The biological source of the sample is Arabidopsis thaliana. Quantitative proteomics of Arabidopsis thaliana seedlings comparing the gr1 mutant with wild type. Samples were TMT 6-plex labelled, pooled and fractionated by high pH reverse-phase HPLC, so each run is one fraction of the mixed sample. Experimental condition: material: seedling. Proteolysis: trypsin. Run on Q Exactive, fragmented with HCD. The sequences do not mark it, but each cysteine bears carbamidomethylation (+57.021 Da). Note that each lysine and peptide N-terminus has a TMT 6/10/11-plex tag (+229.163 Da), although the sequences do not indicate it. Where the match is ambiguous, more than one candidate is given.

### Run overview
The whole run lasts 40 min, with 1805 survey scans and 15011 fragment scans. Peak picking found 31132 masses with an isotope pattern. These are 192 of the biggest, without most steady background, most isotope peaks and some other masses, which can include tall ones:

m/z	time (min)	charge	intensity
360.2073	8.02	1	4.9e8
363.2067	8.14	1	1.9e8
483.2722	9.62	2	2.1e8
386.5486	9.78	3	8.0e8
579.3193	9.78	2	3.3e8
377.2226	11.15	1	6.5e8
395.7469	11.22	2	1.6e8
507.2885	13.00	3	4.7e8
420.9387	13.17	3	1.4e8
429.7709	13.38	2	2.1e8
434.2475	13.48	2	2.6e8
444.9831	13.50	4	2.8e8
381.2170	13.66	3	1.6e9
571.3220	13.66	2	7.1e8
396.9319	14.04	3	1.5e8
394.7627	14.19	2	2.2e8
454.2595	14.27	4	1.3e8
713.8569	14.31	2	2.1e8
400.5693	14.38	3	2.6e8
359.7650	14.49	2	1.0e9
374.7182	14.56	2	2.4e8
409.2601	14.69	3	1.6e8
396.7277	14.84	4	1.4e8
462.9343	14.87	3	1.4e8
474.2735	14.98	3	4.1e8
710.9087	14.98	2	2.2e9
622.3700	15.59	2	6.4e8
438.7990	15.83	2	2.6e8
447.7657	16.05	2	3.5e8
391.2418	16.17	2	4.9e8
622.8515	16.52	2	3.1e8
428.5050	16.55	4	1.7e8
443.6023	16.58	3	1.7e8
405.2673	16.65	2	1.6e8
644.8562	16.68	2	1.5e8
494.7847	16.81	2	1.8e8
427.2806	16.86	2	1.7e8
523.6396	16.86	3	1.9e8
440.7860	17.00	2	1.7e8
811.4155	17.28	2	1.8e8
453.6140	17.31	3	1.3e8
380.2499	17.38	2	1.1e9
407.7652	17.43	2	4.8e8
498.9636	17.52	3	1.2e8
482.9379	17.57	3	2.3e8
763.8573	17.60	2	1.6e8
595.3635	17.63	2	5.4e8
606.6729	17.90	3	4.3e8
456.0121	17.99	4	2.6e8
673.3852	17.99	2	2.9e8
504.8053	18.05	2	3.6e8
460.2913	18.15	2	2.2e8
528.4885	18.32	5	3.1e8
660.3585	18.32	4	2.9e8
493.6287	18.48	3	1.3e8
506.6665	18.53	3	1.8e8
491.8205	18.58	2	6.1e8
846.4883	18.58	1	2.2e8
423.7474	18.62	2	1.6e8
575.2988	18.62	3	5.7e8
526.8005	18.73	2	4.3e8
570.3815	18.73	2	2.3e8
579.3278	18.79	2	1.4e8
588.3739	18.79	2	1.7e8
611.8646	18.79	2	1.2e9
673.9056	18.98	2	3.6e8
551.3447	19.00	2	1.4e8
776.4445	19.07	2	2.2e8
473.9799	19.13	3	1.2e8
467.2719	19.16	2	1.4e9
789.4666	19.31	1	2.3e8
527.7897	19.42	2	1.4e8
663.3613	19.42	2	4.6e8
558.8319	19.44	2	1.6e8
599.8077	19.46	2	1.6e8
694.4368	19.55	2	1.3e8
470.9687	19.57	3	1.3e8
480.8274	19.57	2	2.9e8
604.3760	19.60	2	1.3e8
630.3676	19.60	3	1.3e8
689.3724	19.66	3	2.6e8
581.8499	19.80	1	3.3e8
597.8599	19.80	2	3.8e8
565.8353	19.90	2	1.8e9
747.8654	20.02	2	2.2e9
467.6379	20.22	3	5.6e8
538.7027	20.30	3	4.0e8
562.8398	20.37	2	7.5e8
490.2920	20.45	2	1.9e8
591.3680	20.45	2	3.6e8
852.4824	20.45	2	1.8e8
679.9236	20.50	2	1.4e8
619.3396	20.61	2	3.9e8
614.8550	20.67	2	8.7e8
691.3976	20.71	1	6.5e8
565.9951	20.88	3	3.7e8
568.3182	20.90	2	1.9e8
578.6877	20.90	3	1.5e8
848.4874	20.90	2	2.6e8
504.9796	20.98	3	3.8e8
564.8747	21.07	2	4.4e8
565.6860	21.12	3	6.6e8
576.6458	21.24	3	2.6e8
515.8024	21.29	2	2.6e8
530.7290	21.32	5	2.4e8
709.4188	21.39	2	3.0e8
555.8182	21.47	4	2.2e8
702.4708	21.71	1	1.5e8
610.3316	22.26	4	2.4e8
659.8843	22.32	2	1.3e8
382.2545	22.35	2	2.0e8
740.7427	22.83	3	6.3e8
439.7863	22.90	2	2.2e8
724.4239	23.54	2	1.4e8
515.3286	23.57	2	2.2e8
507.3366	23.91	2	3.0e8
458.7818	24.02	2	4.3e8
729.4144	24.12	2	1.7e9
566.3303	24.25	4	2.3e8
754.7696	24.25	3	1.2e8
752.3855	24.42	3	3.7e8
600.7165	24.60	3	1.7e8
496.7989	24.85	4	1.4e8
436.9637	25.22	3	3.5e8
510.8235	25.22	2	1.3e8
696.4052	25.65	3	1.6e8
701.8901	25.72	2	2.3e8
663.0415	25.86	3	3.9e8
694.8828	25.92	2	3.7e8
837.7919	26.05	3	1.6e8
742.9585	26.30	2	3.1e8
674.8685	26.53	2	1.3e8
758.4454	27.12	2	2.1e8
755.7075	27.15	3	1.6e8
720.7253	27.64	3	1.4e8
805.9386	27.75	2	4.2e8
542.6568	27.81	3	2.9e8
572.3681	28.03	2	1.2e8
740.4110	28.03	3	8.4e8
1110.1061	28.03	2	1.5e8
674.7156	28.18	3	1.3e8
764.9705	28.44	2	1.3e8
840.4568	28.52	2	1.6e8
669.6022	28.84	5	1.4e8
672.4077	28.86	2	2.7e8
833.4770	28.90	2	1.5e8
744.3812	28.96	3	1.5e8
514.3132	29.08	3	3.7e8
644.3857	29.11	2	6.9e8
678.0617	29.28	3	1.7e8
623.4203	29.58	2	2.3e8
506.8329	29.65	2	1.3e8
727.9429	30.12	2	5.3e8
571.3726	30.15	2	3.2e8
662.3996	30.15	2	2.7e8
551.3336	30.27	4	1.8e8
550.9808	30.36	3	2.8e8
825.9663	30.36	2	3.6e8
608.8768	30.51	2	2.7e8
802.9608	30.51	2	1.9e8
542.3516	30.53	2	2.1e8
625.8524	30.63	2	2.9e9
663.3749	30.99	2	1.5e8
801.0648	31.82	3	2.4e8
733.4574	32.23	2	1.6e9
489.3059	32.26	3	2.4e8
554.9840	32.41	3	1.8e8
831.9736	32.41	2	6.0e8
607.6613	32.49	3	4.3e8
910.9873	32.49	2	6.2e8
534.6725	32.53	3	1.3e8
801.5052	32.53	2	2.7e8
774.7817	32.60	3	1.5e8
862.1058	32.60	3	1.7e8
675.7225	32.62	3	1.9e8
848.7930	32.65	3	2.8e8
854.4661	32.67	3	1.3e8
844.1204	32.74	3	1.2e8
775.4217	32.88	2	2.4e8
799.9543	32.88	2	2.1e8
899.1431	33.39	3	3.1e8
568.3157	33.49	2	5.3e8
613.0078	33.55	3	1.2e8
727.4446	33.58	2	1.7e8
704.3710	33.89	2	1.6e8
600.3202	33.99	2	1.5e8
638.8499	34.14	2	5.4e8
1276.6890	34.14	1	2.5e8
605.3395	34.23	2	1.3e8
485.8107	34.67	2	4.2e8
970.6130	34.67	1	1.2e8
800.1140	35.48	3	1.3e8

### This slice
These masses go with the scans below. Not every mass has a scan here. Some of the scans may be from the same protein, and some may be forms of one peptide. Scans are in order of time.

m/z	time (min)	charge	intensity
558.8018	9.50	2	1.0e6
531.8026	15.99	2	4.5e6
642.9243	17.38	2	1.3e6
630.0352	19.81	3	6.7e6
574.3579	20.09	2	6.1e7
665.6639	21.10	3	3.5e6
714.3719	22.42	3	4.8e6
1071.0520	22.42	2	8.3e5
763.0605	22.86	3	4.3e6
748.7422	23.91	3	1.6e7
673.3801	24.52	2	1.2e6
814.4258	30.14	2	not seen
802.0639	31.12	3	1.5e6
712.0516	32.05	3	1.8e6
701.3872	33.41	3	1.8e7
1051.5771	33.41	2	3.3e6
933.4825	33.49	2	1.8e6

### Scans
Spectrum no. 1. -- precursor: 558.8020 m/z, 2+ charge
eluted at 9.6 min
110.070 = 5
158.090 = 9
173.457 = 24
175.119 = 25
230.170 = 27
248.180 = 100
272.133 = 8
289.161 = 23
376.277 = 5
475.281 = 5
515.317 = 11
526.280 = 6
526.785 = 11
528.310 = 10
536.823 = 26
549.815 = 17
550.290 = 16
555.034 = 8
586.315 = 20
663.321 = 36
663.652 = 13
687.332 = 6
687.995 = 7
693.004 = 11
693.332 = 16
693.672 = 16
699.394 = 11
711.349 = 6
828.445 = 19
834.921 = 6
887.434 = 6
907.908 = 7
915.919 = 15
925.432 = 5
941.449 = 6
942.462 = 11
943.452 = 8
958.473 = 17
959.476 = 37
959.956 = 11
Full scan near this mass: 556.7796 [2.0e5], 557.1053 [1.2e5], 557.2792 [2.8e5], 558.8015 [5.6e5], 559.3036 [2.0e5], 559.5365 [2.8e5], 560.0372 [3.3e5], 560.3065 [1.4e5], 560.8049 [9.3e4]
First choice: NNQIENR - 0.95
Source protein: Uncharacterized protein At5g03900, chloroplastic (At5g03900, Q8GW20)
Peak identities:
mz,ion
175.119,y1
289.161,y2
586.315,b3
699.394,b4
828.445,b5
158.090,y1-NH3
272.133,y2-NH3
550.290,precursor-NH3^2
230.170,tag ion

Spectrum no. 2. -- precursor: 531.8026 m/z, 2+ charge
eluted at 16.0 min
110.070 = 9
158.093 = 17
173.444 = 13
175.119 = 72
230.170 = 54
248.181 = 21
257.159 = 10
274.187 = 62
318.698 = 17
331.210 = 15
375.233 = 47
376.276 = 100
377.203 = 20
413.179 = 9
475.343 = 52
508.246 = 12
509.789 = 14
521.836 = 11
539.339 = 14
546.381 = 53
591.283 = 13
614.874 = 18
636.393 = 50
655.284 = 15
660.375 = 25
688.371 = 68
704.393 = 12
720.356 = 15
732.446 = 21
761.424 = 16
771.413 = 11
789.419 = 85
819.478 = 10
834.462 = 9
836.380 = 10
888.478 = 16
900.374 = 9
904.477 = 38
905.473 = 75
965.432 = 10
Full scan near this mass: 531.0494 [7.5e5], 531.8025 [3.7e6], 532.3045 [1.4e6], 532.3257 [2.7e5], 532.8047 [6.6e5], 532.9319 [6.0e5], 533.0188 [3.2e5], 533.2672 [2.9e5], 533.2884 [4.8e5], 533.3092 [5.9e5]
First choice: EITDTVR - 0.90
Source protein: Exocyst complex component SEC10a (SEC10a, X5JA13) (or a close relative)
Peak identities:
mz,ion
175.119,y1
274.187,y2
375.233,y3
704.393,y6
688.371,b4
789.419,b5
888.478,b6
158.093,y1-NH3
257.159,y2-NH3
771.413,b5-H2O
660.375,a4
761.424,a5
230.170,tag ion

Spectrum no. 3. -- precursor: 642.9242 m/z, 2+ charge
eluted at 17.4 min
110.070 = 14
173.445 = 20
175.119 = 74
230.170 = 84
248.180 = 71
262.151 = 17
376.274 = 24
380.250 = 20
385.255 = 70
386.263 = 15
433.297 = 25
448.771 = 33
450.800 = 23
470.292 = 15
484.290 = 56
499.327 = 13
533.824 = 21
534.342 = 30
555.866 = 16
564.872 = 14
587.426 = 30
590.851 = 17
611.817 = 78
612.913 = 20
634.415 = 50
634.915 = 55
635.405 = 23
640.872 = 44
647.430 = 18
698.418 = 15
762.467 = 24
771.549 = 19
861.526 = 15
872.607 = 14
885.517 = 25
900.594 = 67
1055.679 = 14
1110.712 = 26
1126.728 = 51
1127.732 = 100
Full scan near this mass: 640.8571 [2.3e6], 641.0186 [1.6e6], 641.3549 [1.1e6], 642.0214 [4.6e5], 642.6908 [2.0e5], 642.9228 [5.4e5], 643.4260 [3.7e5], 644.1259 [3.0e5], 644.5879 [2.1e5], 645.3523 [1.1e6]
First choice: KALEPLR - 0.90
Source protein: Bifunctional aspartate aminotransferase and glutamate/aspartate-prephenate aminotransferase (PAT, Q9SIE1)
Peak identities:
mz,ion
175.119,y1
385.255,y3
698.418,y6
587.426,b1
771.549,b3
900.594,b4
450.800,b4^2
499.327,b5^2
1110.712,b6
555.866,b6^2
634.415,precursor-NH3^2
230.170,tag ion
634.915,precursor-NH3^2 isotope

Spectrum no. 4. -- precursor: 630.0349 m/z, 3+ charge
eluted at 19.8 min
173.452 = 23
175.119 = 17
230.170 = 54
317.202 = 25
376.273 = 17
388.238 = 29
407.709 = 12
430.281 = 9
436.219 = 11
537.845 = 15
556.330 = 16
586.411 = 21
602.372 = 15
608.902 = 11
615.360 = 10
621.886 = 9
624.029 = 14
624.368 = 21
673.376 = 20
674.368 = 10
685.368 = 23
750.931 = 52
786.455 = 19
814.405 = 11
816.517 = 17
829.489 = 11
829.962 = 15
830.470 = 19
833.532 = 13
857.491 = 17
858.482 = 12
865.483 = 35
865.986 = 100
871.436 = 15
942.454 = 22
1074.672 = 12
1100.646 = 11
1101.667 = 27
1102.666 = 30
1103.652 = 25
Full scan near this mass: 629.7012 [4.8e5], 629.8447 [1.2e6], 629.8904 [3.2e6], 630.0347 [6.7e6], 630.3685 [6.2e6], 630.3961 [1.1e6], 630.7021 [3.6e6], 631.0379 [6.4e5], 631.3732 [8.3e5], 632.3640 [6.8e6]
First choice: SAPAEEGAISTLKR - 0.99
Source protein: Probable elongation factor 1-gamma 1 (At1g09640, O04487)
Peak identities:
mz,ion
175.119,y1
833.532,y5
1074.672,y8
537.845,y8^2
602.372,y9^2
750.931,y12^2
786.455,y13^2
317.202,b1
388.238,b2
556.330,b4
685.368,b5
814.405,b6
871.436,b7
942.454,b8
857.491,b13^2
816.517,y5-NH3
624.029,precursor-H2O^3
624.368,precursor-NH3^3
230.170,tag ion

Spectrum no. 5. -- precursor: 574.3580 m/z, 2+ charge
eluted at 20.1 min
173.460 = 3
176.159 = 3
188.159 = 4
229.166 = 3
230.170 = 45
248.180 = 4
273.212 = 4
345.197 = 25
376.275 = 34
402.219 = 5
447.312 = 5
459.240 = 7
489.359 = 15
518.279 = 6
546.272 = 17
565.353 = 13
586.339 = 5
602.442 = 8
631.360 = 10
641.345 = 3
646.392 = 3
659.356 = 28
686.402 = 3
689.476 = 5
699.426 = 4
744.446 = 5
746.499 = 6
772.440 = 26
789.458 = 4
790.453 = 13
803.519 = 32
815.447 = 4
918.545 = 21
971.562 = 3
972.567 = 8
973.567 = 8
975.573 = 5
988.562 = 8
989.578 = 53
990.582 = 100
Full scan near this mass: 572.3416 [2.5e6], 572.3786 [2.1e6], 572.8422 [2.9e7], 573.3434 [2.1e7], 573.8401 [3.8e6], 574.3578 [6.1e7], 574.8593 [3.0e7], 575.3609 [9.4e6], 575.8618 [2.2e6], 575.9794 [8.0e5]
First choice: DGGSLLK - 0.99
Source protein: MLP-like protein 423 (MLP423, Q93VR4)
Peak identities:
mz,ion
376.275,y1
489.359,y2
602.442,y3
689.476,y4
746.499,y5
803.519,y6
345.197,b1
402.219,b2
459.240,b3
546.272,b4
659.356,b5
772.440,b6
641.345,b5-H2O
518.279,a4
631.360,a5
744.446,a6
565.353,precursor-H2O^2
230.170,tag ion

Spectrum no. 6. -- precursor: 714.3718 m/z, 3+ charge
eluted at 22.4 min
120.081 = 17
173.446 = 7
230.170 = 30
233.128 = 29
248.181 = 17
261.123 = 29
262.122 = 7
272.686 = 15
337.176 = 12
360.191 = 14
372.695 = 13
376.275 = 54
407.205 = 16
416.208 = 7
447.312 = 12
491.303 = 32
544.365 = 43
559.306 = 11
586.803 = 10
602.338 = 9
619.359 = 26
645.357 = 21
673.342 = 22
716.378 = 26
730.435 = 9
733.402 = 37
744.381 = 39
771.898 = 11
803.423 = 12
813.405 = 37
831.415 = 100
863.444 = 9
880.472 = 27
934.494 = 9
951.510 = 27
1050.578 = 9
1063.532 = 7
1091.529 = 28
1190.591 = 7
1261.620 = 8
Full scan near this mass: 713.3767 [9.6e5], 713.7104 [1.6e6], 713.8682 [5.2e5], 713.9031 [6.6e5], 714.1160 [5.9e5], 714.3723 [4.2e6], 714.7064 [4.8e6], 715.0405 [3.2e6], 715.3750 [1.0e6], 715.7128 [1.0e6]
First choice: SQNNASPYVAFNQDK - 0.99
Source protein: Zinc finger BED domain-containing protein DAYSLEEPER (HAT, Q9M2N5)
Peak identities:
mz,ion
376.275,y1
491.303,y2
619.359,y3
733.402,y4
880.472,y5
951.510,y6
1050.578,y7
559.306,b3
673.342,b4
744.381,b5
831.415,b6
1091.529,b8
1190.591,b9
1261.620,b10
602.338,y3-NH3
716.378,y4-NH3
863.444,y5-NH3
813.405,b6-H2O
803.423,a6
1063.532,a8
233.128,internal-PY-CO
261.123,internal-PY
360.191,internal-PYV
120.081,F immonium
230.170,tag ion

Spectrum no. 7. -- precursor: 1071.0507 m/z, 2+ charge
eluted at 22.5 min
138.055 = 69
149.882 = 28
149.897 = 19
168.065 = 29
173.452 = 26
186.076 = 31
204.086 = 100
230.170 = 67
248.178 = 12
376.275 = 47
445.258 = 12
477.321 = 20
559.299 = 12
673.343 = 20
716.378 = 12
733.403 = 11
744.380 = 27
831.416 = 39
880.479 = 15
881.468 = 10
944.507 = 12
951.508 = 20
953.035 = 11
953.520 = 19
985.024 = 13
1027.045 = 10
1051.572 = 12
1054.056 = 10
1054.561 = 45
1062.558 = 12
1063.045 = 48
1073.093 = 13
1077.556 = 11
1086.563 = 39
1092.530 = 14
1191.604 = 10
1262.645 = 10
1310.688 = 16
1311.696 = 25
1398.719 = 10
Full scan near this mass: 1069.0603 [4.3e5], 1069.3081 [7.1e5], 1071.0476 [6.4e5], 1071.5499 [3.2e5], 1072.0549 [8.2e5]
The same neutral mass as scan 6, in a different charge state and at about the same time. Recurring here: scan 6's b3, b4, b5, b6, y1, y4, y5 and y6.
First choice: SQNNASPYVAFNQDK - 0.99
Source protein: Zinc finger BED domain-containing protein DAYSLEEPER (HAT, Q9M2N5)
Peak identities:
mz,ion
376.275,y1
733.403,y4
880.479,y5
951.508,y6
1310.688,y9
445.258,b2
559.299,b3
673.343,b4
744.380,b5
831.416,b6
716.378,y4-NH3
230.170,tag ion
1311.696,y9 isotope

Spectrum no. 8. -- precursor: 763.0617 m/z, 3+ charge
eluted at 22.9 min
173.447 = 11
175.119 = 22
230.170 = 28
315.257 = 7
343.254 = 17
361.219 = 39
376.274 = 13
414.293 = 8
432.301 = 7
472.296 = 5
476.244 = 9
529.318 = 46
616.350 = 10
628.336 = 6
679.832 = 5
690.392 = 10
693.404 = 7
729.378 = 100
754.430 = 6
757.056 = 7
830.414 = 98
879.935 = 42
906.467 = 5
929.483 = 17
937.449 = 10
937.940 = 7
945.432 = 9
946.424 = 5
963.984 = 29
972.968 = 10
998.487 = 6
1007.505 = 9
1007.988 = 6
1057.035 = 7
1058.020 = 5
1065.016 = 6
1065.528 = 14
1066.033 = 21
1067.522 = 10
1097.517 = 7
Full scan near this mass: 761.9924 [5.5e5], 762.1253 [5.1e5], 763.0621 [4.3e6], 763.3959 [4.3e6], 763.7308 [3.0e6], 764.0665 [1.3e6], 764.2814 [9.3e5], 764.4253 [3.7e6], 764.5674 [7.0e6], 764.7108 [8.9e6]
First choice: LAN(+0.98)SVDVGSLRDPQEDSVR - 0.99
Source protein: Cytochrome b-c1 complex subunit Rieske-1, mitochondrial (UCR1-1, Q94JS0) (or a close relative)
Peak identities:
mz,ion
175.119,y1
361.219,y3
476.244,y4
945.432,y8
679.832,y12^2
729.378,y13^2
879.935,y16^2
937.449,y17^2
972.968,y18^2
343.254,b1
414.293,b2
529.318,b3
616.350,b4
906.467,b15^2
963.984,b16^2
1007.505,b17^2
1057.035,b18^2
998.487,b17-H2O^2
315.257,a1
757.056,precursor-H2O^3
230.170,tag ion

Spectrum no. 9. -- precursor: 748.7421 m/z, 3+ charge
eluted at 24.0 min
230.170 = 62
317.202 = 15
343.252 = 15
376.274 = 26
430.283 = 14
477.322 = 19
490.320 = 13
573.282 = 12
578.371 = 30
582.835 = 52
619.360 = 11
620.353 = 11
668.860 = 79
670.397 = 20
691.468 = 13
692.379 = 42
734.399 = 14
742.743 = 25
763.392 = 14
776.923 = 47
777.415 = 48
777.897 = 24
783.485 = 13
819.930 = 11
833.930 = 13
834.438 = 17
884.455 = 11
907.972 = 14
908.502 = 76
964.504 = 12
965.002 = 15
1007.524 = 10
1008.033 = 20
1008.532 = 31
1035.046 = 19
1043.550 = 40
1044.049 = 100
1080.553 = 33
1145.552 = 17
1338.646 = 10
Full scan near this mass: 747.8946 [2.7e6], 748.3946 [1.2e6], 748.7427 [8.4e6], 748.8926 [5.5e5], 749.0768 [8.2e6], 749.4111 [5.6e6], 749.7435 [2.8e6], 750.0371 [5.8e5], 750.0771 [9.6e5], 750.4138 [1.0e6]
First choice: SLFDKDGDGCITTK - 0.99
Source protein: Calmodulin-1 (CAM1, P0DH95) (or a close relative)
Peak identities:
mz,ion
376.274,y1
477.322,y2
578.371,y3
908.502,y6
1080.553,y8
776.923,y10^2
834.438,y11^2
907.972,y12^2
964.504,y13^2
317.202,b1
430.283,b2
692.379,b4
582.835,b6^2
668.860,b8^2
833.930,b11^2
884.455,b12^2
742.743,precursor-H2O^3
230.170,tag ion
965.002,y13^2 isotope

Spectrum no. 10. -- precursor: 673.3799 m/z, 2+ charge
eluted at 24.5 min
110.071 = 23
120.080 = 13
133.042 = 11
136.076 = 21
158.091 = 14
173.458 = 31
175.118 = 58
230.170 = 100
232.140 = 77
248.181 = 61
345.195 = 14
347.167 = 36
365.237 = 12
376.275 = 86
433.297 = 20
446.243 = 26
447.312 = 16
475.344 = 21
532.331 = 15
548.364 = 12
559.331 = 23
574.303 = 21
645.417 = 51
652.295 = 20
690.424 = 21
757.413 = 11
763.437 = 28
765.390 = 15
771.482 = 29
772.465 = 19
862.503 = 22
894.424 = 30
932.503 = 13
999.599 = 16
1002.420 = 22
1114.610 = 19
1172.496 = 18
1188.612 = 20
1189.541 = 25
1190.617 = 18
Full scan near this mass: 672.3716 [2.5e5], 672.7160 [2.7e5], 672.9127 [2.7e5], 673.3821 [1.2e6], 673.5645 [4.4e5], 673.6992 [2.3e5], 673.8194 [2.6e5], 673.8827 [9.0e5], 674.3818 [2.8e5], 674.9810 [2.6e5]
First choice: SEILVIDDGR - 0.99
Source protein: Sulfhydryl oxidase 2 (QSOX2, Q9ZU40)
Peak identities:
mz,ion
175.118,y1
232.140,y2
347.167,y3
446.243,b2
559.331,b3
771.482,b5
999.599,b7
1114.610,b8
158.091,y1-NH3
230.170,tag ion

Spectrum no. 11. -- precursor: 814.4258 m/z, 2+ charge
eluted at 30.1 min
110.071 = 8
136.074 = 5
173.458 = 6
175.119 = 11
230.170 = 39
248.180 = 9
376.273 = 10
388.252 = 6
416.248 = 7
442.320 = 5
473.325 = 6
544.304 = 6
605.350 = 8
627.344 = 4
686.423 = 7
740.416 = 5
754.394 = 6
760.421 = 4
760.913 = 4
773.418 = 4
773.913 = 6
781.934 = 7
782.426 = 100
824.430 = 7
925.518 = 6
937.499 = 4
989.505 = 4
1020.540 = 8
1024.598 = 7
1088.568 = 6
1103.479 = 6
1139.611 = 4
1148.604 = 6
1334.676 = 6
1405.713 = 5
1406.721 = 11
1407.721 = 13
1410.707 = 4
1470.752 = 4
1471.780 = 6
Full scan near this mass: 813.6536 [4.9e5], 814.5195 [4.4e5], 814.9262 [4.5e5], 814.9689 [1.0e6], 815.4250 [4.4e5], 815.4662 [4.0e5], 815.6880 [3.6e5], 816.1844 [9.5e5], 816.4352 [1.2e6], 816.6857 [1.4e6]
First choice: WQM(+15.99)IGQYITSR - 0.90
Source protein: Uncharacterized protein At5g03900, chloroplastic (At5g03900, Q8GW20)
Peak identities:
mz,ion
175.119,y1
824.430,y7
937.499,y8
416.248,b1
544.304,b2
989.505,b6
1020.540,y9-CH4SO
1148.604,y10-CH4SO
627.344,b3-CH4SO
1088.568,b7-CH4SO
388.252,a1
782.426,precursor-CH4SO^2
136.074,Y immonium
230.170,tag ion

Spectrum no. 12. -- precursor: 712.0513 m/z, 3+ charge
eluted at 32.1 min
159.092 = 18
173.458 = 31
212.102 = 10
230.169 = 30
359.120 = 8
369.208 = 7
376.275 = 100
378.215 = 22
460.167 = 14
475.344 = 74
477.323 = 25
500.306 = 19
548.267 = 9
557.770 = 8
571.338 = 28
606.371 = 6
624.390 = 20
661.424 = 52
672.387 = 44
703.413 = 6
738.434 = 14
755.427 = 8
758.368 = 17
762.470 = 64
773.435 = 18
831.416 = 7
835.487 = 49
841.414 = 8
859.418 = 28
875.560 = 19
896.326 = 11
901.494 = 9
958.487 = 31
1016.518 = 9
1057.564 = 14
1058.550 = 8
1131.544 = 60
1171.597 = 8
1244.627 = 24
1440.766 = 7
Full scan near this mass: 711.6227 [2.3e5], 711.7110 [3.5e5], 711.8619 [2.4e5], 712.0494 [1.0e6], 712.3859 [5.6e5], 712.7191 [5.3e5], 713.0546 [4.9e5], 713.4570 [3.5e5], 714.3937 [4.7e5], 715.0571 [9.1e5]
First choice: YFW(+31.99)TVVNQPNFTK - 0.85
Source protein: Probable elongation factor 1-gamma 1 (At1g09640, O04487)
Peak identities:
mz,ion
376.275,y1
477.323,y2
624.390,y3
738.434,y4
835.487,y5
758.368,b3
859.418,b4
958.487,b5
1057.564,b6
1171.597,b7
841.414,b4-H2O
159.092,W immonium
230.169,tag ion

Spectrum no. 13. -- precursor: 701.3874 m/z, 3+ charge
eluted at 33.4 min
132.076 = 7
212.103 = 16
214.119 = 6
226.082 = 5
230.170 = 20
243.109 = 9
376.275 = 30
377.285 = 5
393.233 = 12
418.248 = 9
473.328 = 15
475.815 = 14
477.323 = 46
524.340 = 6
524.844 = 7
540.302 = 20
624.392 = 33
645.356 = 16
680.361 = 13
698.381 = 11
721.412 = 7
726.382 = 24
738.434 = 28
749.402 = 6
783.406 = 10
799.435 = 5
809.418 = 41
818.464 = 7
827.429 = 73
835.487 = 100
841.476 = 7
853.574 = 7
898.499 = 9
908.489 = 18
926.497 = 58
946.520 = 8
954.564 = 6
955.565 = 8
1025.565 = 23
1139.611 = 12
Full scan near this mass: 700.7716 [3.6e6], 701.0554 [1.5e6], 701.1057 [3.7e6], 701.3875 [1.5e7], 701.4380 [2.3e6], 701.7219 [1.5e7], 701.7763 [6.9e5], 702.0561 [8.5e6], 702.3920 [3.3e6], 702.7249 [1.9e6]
Compared with scan 12, the neutral mass is about 31.99 Da lighter. Recurring here: scan 12's y1, y2, y3, y4 and y5. Moved by the same mass: that scan's b3 to 726.382, b4 to 827.429, b5 to 926.497, b6 to 1025.565, b7 to 1139.611.
First choice: YFWTVVNQPNFTK - 0.99
Source protein: Probable elongation factor 1-gamma 1 (At1g09640, O04487)
Peak identities:
mz,ion
376.275,y1
477.323,y2
624.392,y3
738.434,y4
835.487,y5
418.248,y5^2
393.233,b1
540.302,b2
726.382,b3
827.429,b4
926.497,b5
1025.565,b6
1139.611,b7
721.412,y4-NH3
818.464,y5-NH3
946.520,y6-NH3
809.418,b4-H2O
908.489,b5-H2O
698.381,a3
799.435,a4
898.499,a5
212.103,internal-PN
214.119,internal-VN
243.109,internal-NQ
230.170,tag ion
Probable co-eluting peptide: FPGNPVLVPPPGILPK, 3+, precursor 700.77. Ions: y2 473.328, b4 645.356, b6 841.476, y6 853.574, b7 954.564

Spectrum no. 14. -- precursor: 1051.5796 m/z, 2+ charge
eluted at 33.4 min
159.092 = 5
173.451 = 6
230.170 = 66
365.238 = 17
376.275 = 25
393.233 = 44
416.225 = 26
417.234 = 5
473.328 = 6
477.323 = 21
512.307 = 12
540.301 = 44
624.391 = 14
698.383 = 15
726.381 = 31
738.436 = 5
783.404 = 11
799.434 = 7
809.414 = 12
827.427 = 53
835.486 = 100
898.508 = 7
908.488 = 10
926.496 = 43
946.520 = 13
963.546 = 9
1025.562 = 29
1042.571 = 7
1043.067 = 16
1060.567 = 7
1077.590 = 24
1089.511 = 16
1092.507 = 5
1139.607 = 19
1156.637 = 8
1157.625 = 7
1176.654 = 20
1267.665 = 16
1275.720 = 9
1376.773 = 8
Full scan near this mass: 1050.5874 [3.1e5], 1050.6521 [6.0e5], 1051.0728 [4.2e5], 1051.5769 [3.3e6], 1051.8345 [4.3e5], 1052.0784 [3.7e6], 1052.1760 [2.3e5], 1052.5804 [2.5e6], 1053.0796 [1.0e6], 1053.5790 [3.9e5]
The same neutral mass as scan 13, at another charge and at about the same time. Shared peaks include that scan's b5, b6, b7, y1, y2, y3, y4 and y5.
First choice: YFWTVVNQPNFTK - 0.99
Source protein: Probable elongation factor 1-gamma 1 (At1g09640, O04487)
Peak identities:
mz,ion
376.275,y1
477.323,y2
624.391,y3
738.436,y4
835.486,y5
963.546,y6
1077.590,y7
1176.654,y8
1275.720,y9
1376.773,y10
393.233,b1
540.301,b2
726.381,b3
827.427,b4
926.496,b5
1025.562,b6
1139.607,b7
1267.665,b8
946.520,y6-NH3
1060.567,y7-NH3
809.414,b4-H2O
908.488,b5-H2O
365.238,a1
512.307,a2
698.383,a3
799.434,a4
1042.571,precursor-H2O^2
1043.067,precursor-NH3^2
159.092,W immonium
230.170,tag ion

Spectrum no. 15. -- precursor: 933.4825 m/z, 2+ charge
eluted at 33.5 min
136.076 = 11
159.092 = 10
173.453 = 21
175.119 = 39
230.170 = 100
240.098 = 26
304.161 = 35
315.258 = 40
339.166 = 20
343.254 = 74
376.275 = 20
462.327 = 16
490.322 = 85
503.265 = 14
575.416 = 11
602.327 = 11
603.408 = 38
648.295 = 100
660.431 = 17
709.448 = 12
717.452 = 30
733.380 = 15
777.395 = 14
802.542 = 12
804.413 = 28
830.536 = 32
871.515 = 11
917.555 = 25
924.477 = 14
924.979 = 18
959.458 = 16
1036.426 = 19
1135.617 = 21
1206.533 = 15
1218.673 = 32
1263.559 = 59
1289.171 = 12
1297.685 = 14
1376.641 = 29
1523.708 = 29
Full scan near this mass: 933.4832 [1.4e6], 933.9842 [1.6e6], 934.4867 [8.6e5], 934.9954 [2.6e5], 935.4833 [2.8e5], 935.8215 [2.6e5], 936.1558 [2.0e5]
First choice: LFIGGISWDTNEER - 0.99
Source protein: RRM domain-containing protein (C24_LOCUS11950, A0A5S9XA36)
Peak identities:
mz,ion
175.119,y1
304.161,y2
648.295,y5
1036.426,y8
1206.533,y10
1263.559,y11
1376.641,y12
1523.708,y13
343.254,b1
490.322,b2
603.408,b3
660.431,b4
717.452,b5
830.536,b6
917.555,b7
1218.673,b9
315.258,a1
462.327,a2
575.416,a3
802.542,a6
924.477,precursor-H2O^2
924.979,precursor-NH3^2
159.092,W immonium
230.170,tag ion

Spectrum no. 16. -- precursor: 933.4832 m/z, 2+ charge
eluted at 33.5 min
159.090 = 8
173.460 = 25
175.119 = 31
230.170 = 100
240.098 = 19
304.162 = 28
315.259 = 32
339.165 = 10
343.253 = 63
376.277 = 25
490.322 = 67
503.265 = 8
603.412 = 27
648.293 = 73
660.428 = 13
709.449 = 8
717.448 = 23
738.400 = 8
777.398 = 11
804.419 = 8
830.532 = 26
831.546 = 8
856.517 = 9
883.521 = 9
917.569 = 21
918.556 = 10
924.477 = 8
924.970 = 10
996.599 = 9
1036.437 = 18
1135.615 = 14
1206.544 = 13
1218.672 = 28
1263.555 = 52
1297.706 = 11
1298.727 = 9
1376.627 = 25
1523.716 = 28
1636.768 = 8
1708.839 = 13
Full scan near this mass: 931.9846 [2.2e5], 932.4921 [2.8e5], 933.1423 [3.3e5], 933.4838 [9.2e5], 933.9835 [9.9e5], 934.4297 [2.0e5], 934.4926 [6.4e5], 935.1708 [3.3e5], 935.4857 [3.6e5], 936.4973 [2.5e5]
Same precursor as scan 15 and at about the same time. The peaks in common include scan 15's y1, y2, y5, y8, y10, y11, y12 and y13.
First choice: LFIGGISWDTNEER - 0.99
Source protein: RRM domain-containing protein (C24_LOCUS11950, A0A5S9XA36)
Peak identities:
mz,ion
175.119,y1
304.162,y2
648.293,y5
1036.437,y8
1206.544,y10
1263.555,y11
1376.627,y12
1523.716,y13
343.253,b1
490.322,b2
603.412,b3
660.428,b4
717.448,b5
830.532,b6
917.569,b7
1218.672,b9
315.259,a1
924.477,precursor-H2O^2
924.970,precursor-NH3^2
159.090,W immonium
230.170,tag ion

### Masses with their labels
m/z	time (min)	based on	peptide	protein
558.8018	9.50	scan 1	NNQIENR	At5g03900
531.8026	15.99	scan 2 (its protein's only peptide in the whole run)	EITDTVR	SEC10a (or a close relative) (rests on one peptide)
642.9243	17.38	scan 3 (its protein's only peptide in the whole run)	KALEPLR	PAT (rests on one peptide)
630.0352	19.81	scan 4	SAPAEEGAISTLKR	At1g09640
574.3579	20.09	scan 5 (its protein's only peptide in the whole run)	DGGSLLK	MLP423 (rests on one peptide)
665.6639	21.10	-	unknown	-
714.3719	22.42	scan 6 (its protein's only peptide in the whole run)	SQNNASPYVAFNQDK	HAT (rests on one peptide)
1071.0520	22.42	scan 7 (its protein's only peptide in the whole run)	SQNNASPYVAFNQDK	HAT (rests on one peptide)
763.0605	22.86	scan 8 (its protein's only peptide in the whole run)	LAN(+0.98)SVDVGSLRDPQEDSVR	UCR1-1 (or a close relative) (rests on one peptide)
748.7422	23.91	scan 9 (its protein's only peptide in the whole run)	SLFDKDGDGCITTK	CAM1 (or a close relative) (rests on one peptide)
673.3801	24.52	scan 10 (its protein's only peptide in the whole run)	SEILVIDDGR	QSOX2 (rests on one peptide)
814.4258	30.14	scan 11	WQM(+15.99)IGQYITSR	At5g03900
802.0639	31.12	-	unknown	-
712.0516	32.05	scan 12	YFW(+31.99)TVVNQPNFTK	At1g09640
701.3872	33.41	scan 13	YFWTVVNQPNFTK	At1g09640
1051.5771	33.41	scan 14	YFWTVVNQPNFTK	At1g09640
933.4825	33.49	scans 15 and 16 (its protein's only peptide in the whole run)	LFIGGISWDTNEER	RRM domain-containing protein (A0A5S9XA36) (rests on one peptide)

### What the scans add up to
- Scans 1 and 11: 2 peptides of Uncharacterized protein At5g03900, chloroplastic (At5g03900, Q8GW20). These scans cover residues 278-288 and 449-455 of its 523 residues.
- Scans 4, 12, 13 and 14: 2 peptides of Probable elongation factor 1-gamma 1 (At1g09640, O04487). These scans cover residues 123-136 and 189-201 of its 414 residues.